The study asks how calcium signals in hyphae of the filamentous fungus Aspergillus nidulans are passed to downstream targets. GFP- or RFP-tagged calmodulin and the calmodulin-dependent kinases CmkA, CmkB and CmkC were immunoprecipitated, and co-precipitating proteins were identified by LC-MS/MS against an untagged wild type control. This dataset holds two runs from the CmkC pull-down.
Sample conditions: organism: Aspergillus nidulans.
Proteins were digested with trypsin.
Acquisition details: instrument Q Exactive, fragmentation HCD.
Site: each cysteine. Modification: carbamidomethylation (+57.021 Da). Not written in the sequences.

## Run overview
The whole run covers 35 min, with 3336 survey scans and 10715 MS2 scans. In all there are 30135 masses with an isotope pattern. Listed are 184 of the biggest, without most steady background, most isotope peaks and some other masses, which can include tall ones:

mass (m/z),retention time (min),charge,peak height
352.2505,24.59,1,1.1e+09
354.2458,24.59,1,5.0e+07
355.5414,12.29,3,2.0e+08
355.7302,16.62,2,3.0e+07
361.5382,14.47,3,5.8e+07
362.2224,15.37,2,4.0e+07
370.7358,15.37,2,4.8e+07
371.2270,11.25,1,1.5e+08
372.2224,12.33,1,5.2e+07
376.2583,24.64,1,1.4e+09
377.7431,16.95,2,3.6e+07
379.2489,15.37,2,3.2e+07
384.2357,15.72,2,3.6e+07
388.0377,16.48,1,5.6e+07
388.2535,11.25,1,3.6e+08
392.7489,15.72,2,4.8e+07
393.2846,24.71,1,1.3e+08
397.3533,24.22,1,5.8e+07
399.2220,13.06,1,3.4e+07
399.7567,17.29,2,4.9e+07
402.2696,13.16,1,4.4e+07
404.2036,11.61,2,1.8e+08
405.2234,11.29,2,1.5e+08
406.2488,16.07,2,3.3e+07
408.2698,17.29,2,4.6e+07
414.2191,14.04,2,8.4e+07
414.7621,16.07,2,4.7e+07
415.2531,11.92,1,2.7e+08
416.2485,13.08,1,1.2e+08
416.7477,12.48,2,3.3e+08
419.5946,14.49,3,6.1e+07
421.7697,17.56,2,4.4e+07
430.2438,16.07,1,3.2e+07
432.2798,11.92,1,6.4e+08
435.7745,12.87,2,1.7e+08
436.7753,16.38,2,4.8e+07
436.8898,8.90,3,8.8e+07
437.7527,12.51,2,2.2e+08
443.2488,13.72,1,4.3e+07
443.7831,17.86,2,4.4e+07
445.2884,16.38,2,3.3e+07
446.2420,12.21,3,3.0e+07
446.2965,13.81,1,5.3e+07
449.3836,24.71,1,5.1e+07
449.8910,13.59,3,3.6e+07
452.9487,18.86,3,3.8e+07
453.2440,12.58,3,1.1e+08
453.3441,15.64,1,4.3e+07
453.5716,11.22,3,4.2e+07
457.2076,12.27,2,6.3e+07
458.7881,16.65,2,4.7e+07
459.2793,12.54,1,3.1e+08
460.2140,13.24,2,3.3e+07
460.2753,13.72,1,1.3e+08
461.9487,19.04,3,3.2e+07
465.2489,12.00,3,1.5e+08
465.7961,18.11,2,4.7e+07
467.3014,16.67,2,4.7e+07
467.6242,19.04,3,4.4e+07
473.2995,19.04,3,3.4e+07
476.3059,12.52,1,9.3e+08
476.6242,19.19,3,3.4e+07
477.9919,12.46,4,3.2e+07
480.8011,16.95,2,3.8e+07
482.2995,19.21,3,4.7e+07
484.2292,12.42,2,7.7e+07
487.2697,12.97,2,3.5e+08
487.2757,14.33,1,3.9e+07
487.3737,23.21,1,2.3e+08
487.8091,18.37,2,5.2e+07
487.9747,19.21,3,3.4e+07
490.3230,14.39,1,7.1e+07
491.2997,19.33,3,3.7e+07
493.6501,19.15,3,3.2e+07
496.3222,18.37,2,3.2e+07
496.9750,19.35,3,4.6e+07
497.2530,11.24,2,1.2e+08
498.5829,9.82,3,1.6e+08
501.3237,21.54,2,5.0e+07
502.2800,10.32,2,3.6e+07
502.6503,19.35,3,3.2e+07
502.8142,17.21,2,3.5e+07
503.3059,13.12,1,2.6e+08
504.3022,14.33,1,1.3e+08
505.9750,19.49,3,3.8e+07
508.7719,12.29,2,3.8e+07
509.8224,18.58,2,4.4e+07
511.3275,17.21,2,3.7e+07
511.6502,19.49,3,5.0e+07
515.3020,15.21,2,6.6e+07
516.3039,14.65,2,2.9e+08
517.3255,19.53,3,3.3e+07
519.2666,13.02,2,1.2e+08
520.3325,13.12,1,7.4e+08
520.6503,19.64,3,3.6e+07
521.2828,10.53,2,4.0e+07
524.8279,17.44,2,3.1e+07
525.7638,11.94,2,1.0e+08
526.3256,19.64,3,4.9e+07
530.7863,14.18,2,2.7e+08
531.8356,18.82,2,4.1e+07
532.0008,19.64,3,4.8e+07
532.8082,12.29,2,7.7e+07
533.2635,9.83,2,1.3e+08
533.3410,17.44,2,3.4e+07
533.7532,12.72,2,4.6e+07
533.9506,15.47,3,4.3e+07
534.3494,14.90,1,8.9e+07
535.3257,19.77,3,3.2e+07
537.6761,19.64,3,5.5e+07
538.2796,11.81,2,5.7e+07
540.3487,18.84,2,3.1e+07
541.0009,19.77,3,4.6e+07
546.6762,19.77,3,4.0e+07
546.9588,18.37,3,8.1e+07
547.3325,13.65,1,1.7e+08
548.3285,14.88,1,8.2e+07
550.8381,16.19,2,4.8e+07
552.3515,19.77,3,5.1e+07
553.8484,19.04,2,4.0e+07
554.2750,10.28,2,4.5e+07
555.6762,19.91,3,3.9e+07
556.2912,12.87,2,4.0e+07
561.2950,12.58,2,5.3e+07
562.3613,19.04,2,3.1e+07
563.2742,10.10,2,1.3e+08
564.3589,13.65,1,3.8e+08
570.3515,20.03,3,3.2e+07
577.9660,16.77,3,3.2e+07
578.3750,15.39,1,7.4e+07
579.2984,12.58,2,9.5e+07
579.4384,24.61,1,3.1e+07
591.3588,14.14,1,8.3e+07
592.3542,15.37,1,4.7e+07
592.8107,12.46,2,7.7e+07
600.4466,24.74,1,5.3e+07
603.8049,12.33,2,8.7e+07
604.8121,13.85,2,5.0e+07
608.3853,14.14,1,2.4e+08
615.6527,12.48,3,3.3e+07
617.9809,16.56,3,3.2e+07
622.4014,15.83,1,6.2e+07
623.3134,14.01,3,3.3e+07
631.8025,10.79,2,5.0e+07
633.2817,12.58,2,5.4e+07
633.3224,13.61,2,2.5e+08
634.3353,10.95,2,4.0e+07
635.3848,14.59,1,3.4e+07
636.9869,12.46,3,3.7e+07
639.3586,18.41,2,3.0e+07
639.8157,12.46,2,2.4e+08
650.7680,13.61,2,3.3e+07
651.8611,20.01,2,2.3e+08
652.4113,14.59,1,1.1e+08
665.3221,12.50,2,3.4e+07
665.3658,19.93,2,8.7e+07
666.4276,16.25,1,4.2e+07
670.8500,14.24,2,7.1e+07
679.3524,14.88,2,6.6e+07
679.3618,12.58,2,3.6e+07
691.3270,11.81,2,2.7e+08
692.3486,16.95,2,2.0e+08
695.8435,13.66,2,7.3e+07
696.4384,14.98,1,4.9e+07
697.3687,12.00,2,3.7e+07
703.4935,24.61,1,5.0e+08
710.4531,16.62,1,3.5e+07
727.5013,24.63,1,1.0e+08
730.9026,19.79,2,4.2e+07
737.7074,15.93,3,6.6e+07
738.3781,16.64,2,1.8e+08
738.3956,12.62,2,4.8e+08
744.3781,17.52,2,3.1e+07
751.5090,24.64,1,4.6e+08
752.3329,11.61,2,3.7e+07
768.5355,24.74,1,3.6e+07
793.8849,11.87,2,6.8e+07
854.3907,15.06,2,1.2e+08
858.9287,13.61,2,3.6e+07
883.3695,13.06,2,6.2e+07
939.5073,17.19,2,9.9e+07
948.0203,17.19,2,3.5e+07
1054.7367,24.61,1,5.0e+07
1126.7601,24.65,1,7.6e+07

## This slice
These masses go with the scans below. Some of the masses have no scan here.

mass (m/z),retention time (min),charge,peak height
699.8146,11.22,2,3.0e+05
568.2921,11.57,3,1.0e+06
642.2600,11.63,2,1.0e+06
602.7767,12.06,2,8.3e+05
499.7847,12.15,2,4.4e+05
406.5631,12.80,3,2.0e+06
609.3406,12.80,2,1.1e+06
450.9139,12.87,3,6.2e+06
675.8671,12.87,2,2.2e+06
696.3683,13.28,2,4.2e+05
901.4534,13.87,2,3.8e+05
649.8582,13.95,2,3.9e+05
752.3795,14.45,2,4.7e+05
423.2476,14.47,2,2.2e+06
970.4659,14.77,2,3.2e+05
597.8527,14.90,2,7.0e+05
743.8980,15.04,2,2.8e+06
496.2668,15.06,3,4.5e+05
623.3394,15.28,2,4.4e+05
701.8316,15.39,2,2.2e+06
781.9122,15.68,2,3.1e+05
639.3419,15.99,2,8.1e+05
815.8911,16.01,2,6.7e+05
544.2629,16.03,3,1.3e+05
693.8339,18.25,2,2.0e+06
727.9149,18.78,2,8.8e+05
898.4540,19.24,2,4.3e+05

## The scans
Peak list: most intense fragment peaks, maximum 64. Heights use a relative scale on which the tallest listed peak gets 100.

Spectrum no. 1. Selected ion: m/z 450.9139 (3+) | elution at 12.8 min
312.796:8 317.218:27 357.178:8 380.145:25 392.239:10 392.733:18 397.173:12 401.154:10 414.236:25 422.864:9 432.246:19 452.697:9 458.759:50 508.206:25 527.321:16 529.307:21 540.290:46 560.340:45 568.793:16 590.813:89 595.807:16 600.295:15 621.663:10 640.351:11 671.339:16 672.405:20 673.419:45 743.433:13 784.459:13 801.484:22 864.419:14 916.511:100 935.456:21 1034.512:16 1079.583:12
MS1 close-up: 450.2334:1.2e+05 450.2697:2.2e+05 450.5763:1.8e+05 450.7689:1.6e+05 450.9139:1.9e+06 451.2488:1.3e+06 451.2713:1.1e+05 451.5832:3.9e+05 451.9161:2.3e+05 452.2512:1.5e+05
Best hit: AVTYDQIKDAVK
Certainty: confident, 99%
Annotated peaks: y8+ 916.511, y10++ 590.813, y8++ 458.759, y9++ 540.290, y5+ 560.340, y6+ 673.419, y3+ 317.218, int. TYD 380.145, int. TYDQ 508.206, y4-H2O+ 414.236, y7+ 801.484, y4+ 432.246, y7-NH3++ 392.733, b9+ 1034.512, y7-NH3+ 784.459, y9+ 1079.583, y11++ 640.351, y7-H2O++ 392.239, int. DQI 357.178

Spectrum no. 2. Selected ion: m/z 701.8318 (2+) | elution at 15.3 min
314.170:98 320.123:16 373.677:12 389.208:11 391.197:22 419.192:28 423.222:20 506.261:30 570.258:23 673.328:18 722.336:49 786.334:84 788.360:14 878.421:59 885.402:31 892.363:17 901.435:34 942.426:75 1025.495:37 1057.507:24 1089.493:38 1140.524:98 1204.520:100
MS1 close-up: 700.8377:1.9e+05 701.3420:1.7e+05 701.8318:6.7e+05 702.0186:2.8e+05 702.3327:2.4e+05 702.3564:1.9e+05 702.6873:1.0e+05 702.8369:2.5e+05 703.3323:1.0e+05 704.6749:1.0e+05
Best hit: VVDFGVSEM(+15.99)FEK
Certainty: confident, 99%
Annotated peaks: y10+ 1204.520, b3+ 314.170, y10-CH4SO+ 1140.524, y6+ 786.334, y8+ 942.426, y8-CH4SO+ 878.421, y6-CH4SO+ 722.336, y9+ 1089.493, y9-CH4SO+ 1025.495, y7+ 885.402, y4-CH4SO+ 506.261, int. VDFG 419.192, y4+ 570.258, int. FGVS 391.197, y3+ 423.222, int. DFG 320.123

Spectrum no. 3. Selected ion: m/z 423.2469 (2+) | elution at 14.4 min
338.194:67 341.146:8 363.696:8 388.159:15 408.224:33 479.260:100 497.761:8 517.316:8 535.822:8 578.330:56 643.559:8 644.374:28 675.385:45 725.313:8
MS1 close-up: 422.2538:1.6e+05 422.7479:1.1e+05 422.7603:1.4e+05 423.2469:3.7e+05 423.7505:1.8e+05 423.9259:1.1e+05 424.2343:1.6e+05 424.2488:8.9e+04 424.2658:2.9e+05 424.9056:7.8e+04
Best hit: GLPVAFGGK
Certainty: fairly confident, 90%
Annotated peaks: y5+ 479.260, y7++ 338.194, y6+ 578.330, y7+ 675.385, y4+ 408.224

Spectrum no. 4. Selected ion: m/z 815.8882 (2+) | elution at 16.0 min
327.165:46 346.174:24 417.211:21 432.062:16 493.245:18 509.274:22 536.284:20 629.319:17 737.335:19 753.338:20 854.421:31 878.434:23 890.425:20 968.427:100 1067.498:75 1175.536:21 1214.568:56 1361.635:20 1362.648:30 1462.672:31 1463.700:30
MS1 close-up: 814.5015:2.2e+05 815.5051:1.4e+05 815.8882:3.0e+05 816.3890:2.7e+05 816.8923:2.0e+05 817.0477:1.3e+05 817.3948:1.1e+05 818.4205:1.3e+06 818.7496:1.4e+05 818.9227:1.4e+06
Best hit: APTFFVSQEDQSFK
Certainty: confident, 99%
Annotated peaks: y8+ 968.427, y9+ 1067.498, y10+ 1214.568, y12+ 1462.672, y11+ M+1 1362.648, int. PTF 346.174, b8+ 878.434, y4+ 509.274, b4+ 417.211, y11+ 1361.635, y6+ 753.338, int. PTFF 493.245

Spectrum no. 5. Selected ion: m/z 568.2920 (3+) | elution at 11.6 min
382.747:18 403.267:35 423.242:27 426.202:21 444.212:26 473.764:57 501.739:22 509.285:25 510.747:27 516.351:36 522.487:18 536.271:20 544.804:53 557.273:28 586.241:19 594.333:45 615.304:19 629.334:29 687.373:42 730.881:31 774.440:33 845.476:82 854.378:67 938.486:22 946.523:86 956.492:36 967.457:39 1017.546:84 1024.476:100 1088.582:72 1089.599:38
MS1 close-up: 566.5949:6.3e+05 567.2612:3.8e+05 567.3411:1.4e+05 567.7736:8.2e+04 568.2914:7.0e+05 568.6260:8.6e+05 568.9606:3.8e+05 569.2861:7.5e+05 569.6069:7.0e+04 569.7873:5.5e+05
Best hit: NQSGEVAATAEELKQK
Certainty: confident, 99%
Annotated peaks: y8+ 946.523, y9+ 1017.546, y7+ 845.476, y10+ 1088.582, y8++ 473.764, y10++ 544.804, y11++ 594.333, y13++ 687.373, y4+ 516.351, y3+ 403.267, y6+ 774.440, y14++ 730.881, y7++ 423.242, y9++ 509.285

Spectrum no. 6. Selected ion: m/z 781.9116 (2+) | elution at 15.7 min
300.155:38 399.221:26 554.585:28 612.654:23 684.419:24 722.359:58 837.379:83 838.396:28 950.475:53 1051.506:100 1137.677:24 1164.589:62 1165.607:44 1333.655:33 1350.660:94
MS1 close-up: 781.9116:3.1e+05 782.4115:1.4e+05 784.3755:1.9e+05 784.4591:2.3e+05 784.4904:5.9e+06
Best hit: VIGELTLDQAYGGAR
Certainty: fairly confident, 90%
Annotated peaks: y10+ 1051.506, y13+ 1350.660, y8+ 837.379, y11+ 1164.589, y7+ 722.359, y9+ 950.475, int. IGE 300.155, y13-NH3+ 1333.655, b4+ 399.221

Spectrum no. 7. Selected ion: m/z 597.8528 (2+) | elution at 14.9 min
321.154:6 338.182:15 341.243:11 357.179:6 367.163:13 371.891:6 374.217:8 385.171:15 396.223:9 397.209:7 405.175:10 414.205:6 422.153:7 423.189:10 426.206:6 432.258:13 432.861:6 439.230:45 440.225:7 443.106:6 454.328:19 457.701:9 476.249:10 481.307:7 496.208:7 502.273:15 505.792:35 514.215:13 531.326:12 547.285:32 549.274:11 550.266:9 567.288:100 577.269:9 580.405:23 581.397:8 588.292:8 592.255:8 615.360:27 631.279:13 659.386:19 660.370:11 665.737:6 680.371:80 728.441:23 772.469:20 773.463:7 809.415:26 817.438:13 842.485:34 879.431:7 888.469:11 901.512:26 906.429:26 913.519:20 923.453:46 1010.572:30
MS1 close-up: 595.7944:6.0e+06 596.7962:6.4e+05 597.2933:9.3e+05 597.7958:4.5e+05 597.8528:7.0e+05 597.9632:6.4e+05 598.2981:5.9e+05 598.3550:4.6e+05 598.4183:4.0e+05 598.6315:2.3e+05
Best hit: ALPANLLQAQR
Certainty: confident, 99%
Annotated peaks: y9++ 505.792, y7+ 842.485, y9+ 1010.572, y5+ 615.360, y6+ 728.441, y8+ 913.519, y4+ 502.273, y3+ 374.217

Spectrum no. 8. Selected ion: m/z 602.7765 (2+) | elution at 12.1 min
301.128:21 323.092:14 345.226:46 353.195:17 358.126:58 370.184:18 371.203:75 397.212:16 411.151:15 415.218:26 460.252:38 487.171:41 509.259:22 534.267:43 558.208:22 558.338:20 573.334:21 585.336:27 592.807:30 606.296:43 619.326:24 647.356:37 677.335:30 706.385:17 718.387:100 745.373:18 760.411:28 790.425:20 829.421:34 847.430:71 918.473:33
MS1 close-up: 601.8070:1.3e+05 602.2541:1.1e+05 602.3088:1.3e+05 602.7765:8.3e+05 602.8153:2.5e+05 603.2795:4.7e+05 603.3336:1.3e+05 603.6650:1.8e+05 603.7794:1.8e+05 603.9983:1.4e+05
Best hit: (+27.99)-EEAEALYHSK
Certainty: fairly confident, 90%
Annotated peaks: y6+ 718.387, y3+ 371.203, y7+ 847.430, b3+ 358.126, y4+ 534.267, b4+ 487.171, y5+ 647.356, y7-H2O+ 829.421, y8+ 918.473, y7-H2O++ 415.218, b5+ 558.208, int. YH 301.128, y3-H2O+ 353.195

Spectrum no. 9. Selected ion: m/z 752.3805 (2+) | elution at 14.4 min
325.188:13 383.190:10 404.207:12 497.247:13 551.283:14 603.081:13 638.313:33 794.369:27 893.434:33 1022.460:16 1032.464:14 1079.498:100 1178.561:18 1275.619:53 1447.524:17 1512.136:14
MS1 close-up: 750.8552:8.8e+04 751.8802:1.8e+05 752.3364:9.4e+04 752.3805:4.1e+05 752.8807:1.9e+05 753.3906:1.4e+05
Best hit: INPVGEVNEFEQK selected as M+1
Certainty: confident, 99%
Annotated peaks: y9+ 1079.498, y11+ 1275.619, y11++ 638.313, y7+ 893.434, y6+ 794.369, y10+ 1178.561, y8+ 1022.460, y4+ 551.283, b3+ 325.188, y3+ 404.207, int. PVGE 383.190

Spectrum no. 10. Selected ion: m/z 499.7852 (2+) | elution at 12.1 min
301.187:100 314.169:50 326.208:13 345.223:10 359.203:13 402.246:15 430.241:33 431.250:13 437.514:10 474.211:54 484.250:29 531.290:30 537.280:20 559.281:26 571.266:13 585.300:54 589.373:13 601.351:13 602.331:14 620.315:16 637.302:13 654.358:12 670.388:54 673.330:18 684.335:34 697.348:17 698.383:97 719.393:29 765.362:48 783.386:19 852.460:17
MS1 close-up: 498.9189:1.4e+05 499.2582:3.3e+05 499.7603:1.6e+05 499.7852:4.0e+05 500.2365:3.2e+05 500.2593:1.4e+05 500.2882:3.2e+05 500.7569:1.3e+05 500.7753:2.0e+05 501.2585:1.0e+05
Best hit: (+27.99)-IRADTLPGK
Certainty: leaning, 65%
Annotated peaks: y3+ 301.187, b6+ 698.383, a6+ 670.388, b5+ 585.300, b4+ 484.250, b8+ 852.460

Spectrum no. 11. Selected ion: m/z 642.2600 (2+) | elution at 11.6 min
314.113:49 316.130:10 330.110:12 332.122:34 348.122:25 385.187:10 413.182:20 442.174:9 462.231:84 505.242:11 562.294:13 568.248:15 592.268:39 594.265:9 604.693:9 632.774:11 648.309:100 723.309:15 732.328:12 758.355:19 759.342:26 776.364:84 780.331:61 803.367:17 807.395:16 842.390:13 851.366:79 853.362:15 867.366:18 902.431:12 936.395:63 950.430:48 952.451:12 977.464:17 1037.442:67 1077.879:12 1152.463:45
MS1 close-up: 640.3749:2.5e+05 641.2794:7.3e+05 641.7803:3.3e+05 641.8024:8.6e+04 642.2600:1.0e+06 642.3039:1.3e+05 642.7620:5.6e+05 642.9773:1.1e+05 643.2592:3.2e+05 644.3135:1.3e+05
Best hit: MDTCQWSEAR
Certainty: confident, 99%
Annotated peaks: y5+ 648.309, y6+ 776.364, y4+ 462.231, y8+ 1037.442, y7+ 936.395, y9+ 1152.463, y6-NH3+ 759.342, b3+ 348.122, y6-H2O+ 758.355, b3-H2O+ 330.110

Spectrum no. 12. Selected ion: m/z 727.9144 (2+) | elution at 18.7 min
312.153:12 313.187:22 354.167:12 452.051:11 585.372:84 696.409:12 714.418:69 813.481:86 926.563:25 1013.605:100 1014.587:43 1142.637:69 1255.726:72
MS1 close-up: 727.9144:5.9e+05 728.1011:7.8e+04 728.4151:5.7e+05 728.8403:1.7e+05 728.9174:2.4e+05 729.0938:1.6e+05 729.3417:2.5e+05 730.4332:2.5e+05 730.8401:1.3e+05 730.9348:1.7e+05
Best hit: AQLESLVEPLISR
Certainty: confident, 99%
Annotated peaks: y9+ 1013.605, y7+ 813.481, y5+ 585.372, y11+ 1255.726, y10+ 1142.637, y6+ 714.418, y8+ 926.563, b3+ 313.187, y6-H2O+ 696.409

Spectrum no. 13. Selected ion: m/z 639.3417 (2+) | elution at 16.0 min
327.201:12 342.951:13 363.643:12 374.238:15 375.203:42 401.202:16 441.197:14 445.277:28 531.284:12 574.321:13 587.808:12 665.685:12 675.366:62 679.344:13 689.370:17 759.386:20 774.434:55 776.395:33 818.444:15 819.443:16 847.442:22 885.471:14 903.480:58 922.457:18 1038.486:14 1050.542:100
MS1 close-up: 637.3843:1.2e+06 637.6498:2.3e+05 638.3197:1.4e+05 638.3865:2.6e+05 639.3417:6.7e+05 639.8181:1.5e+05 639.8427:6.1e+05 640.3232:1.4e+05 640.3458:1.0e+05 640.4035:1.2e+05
Best hit: NLFEVTEAVQK
Certainty: confident, 99%
Annotated peaks: y9+ 1050.542, y6+ 675.366, y8+ 903.480, y7+ 774.434, b3+ 375.203, y4+ 445.277, int. VTEA 401.202, y3+ 374.238, y8-H2O+ 885.471, y5+ 574.321

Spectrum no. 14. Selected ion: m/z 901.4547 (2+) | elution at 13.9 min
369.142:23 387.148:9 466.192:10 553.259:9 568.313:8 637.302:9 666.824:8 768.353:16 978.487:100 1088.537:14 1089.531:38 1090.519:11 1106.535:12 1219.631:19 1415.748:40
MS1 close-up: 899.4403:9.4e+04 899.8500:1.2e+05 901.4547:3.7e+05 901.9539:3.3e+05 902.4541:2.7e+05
Best hit: EEQPVLQPISQDYGAK
Certainty: fairly confident, 90%
Annotated peaks: y9+ 978.487, y13+ 1415.748, y10-NH3+ 1089.531, b3-H2O+ 369.142, y11+ 1219.631, y7+ 768.353, y10-H2O+ 1088.537, y10+ 1106.535, b4-H2O+ 466.192, b3+ 387.148, y5+ 553.259

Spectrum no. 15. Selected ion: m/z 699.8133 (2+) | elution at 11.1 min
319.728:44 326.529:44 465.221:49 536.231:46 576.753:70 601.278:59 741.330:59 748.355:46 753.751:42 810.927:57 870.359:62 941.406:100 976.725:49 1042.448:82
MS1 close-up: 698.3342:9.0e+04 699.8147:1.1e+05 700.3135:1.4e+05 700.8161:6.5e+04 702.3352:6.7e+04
Best hit: LDQTAEFECGTK
Certainty: fairly confident, 90%
Annotated peaks: y8+ 941.406, y9+ 1042.448, y10-H2O++ 576.753, y7+ 870.359, y6+ 741.330, y4+ 465.221

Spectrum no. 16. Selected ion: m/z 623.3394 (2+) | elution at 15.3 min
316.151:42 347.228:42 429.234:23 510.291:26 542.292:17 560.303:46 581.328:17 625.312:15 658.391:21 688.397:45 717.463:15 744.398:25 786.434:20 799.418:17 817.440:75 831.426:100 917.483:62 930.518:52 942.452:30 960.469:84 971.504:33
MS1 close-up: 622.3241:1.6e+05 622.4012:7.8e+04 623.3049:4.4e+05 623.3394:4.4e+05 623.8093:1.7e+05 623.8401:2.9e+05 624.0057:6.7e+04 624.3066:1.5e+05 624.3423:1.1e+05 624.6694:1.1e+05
Best hit: (+27.99)-SSLLEKGLDGAK
Certainty: doubtful, 20%
Lower-ranked matches: S(+27.99)SLLEKGLDGAK - doubtful, 10%; SS(+27.99)LLEKGLDGAK - doubtful, 10%
Annotated peaks for the first candidate: y8+ 817.440, y9+ 930.518, y6+ 560.303, y7+ 688.397, b3+ 316.151, b9+ 971.504, b4+ 429.234, y6-H2O+ 542.292

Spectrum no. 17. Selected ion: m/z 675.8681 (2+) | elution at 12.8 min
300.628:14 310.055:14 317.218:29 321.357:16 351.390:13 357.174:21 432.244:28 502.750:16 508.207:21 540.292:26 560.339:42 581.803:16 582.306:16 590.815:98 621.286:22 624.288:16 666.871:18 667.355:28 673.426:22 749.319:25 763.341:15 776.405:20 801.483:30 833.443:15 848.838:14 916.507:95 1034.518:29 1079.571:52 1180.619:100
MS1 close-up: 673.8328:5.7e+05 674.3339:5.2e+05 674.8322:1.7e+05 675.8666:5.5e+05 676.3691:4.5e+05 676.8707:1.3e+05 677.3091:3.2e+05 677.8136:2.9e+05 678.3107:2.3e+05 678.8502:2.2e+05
Same neutral mass as scan 1, in a different charge state and at about the same time. Shared peaks include that scan's y4+, y5+, y6+, y7+, y8+, y9+, y9++ and y10++.
Best hit: AVTYDQIKDAVK
Certainty: confident, 99%
Annotated peaks: y10+ 1180.619, y10++ 590.815, y8+ 916.507, y9+ 1079.571, y5+ 560.339, y7+ 801.483, y3+ 317.218, b9+ 1034.518, y4+ 432.244, precursor-NH3++ 667.355, y9++ 540.292, y6+ 673.426, int. DQI 357.174, int. TYDQ 508.207, precursor-H2O++ 666.871, y10-NH3++ 582.306, y10-H2O++ 581.803

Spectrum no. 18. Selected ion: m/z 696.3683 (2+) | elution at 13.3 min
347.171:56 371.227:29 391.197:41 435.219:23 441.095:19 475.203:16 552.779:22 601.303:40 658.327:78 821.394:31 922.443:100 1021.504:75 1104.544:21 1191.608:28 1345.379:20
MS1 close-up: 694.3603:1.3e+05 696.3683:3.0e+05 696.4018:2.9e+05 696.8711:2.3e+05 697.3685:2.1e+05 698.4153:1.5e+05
Best hit: SLAVVTYGPGASNR
Certainty: fairly confident, 90%
Annotated peaks: y9+ 922.443, y7+ 658.327, y10+ 1021.504, y6+ 601.303, y8+ 821.394, b4+ 371.227, y12+ 1191.608

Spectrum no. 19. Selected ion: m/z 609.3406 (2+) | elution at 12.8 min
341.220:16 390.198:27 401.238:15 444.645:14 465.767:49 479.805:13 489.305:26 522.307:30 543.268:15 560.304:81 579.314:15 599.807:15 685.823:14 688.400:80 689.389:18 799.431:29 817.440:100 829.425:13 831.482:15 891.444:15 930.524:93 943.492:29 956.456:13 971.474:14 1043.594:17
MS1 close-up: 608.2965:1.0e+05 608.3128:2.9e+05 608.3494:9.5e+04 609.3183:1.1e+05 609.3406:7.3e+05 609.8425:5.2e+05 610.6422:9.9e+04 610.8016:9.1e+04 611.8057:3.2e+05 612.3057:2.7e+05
Best hit: SSLLEKGLDGAK
Certainty: confident, 99%
Annotated peaks: y8+ 817.440, y9+ 930.524, y6+ 560.304, y7+ 688.400, y9++ 465.767, y10++ 522.307, y8-H2O+ 799.431, y4+ 390.198, b4+ 401.238

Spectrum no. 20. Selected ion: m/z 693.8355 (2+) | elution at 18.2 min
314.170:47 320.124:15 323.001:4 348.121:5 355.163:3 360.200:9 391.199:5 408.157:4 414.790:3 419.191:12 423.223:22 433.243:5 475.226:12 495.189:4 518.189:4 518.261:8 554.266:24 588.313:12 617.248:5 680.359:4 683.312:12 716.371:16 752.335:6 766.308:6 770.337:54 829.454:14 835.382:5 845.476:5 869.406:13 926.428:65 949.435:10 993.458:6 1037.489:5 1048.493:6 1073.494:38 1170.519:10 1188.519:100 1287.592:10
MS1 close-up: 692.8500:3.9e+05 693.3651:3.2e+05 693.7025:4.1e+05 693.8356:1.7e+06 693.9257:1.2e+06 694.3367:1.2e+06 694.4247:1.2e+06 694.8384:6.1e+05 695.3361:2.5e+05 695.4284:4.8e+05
Against scan 2, the neutral mass is about 15.99 Da lighter. The peaks in common include that scan's b3+ and y3+. Moved by the same mass: scan 2's y4+ to 554.266, y6+ to 770.337, y7+ to 869.406, y8+ to 926.428, y9+ to 1073.494.
Best hit: VVDFGVSEMFEK
Certainty: confident, 99%
Annotated peaks: y10+ 1188.519, y8+ 926.428, y6+ 770.337, b3+ 314.170, y9+ 1073.494, y4+ 554.266, y3+ 423.223, int. DFG 320.124, y7+ 869.406, int. VDFG 419.191, y5+ 683.312, y11+ 1287.592, y10-H2O+ 1170.519, b5+ 518.261, int. FGVS 391.199, int. SEM 348.121, int. SEMF 495.189, int. EMF 408.157

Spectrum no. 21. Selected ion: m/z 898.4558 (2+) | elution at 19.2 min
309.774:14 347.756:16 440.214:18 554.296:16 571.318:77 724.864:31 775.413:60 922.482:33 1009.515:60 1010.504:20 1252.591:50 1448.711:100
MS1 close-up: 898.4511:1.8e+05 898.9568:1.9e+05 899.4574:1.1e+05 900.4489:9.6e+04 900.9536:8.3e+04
Best hit: AYLPVNESFGFPGELR
Certainty: fairly confident, 90%
Annotated peaks: y13+ 1448.711, y5+ 571.318, y7+ 775.413, y9+ 1009.515, y11+ 1252.591, y8+ 922.482, y13++ 724.864, int. PVNE 440.214, y5-NH3+ 554.296

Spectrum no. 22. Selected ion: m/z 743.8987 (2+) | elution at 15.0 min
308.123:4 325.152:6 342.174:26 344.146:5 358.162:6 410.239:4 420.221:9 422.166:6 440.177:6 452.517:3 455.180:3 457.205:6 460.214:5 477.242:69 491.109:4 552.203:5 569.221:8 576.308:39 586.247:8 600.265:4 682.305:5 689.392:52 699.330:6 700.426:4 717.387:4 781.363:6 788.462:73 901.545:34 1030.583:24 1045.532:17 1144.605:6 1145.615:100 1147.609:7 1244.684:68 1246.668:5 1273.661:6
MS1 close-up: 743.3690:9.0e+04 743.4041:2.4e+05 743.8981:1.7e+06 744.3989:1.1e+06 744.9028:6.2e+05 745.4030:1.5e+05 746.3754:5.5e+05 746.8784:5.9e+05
Best hit: NQVDEIVLVGGSTR
Certainty: confident, 99%
Annotated peaks: y11+ 1145.615, y8+ 788.462, y5+ 477.242, y12+ 1244.684, y7+ 689.392, y6+ 576.308, y9+ 901.545, b3+ 342.174, y10+ 1030.583, y4+ 420.221, b5-NH3+ 569.221, b5+ 586.247, b4-NH3+ 440.177, b4+ 457.205, b3-NH3+ 325.152, int. DEI 358.162, b6+ 699.330, b6-NH3+ 682.305, y5-NH3+ 460.214, int. VDE 344.146

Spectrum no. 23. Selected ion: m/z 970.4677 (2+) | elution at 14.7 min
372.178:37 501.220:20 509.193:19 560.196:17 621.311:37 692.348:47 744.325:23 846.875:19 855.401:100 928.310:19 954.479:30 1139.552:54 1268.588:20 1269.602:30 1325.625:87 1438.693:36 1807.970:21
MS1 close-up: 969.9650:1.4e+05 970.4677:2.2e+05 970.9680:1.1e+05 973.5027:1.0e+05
Best hit: IEEELGENAVYAGQNFR selected as M+1
Certainty: confident, 99%
Annotated peaks: y7+ 855.401, y12+ 1325.625, y10+ 1139.552, y6+ 692.348, b3+ 372.178, y5+ 621.311, y13+ 1438.693, y11+ M+1 1269.602, y8+ 954.479, y11+ 1268.588, b4+ 501.220

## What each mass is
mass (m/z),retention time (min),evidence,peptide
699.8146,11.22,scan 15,LDQTAEFECGTK
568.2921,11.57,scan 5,NQSGEVAATAEELKQK
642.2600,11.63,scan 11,MDTCQWSEAR
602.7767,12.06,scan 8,(+27.99)-EEAEALYHSK
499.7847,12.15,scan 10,(+27.99)-IRADTLPGK (uncertain)
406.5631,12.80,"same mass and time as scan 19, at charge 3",SSLLEKGLDGAK
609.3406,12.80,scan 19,SSLLEKGLDGAK
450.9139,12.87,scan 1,AVTYDQIKDAVK
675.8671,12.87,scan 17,AVTYDQIKDAVK
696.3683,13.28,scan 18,SLAVVTYGPGASNR
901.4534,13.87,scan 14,EEQPVLQPISQDYGAK
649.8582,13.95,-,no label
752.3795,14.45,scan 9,INPVGEVNEFEQK selected as M+1
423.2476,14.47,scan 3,GLPVAFGGK
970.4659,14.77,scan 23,IEEELGENAVYAGQNFR selected as M+1
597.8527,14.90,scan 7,ALPANLLQAQR
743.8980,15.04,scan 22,NQVDEIVLVGGSTR
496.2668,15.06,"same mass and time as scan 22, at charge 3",NQVDEIVLVGGSTR
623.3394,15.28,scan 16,(+27.99)-SSLLEKGLDGAK (only a guess)
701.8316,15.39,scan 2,VVDFGVSEM(+15.99)FEK
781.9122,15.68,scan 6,VIGELTLDQAYGGAR
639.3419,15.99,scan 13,NLFEVTEAVQK
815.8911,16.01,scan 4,APTFFVSQEDQSFK
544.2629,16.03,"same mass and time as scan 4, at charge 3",APTFFVSQEDQSFK
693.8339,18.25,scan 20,VVDFGVSEMFEK
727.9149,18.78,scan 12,AQLESLVEPLISR
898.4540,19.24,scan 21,AYLPVNESFGFPGELR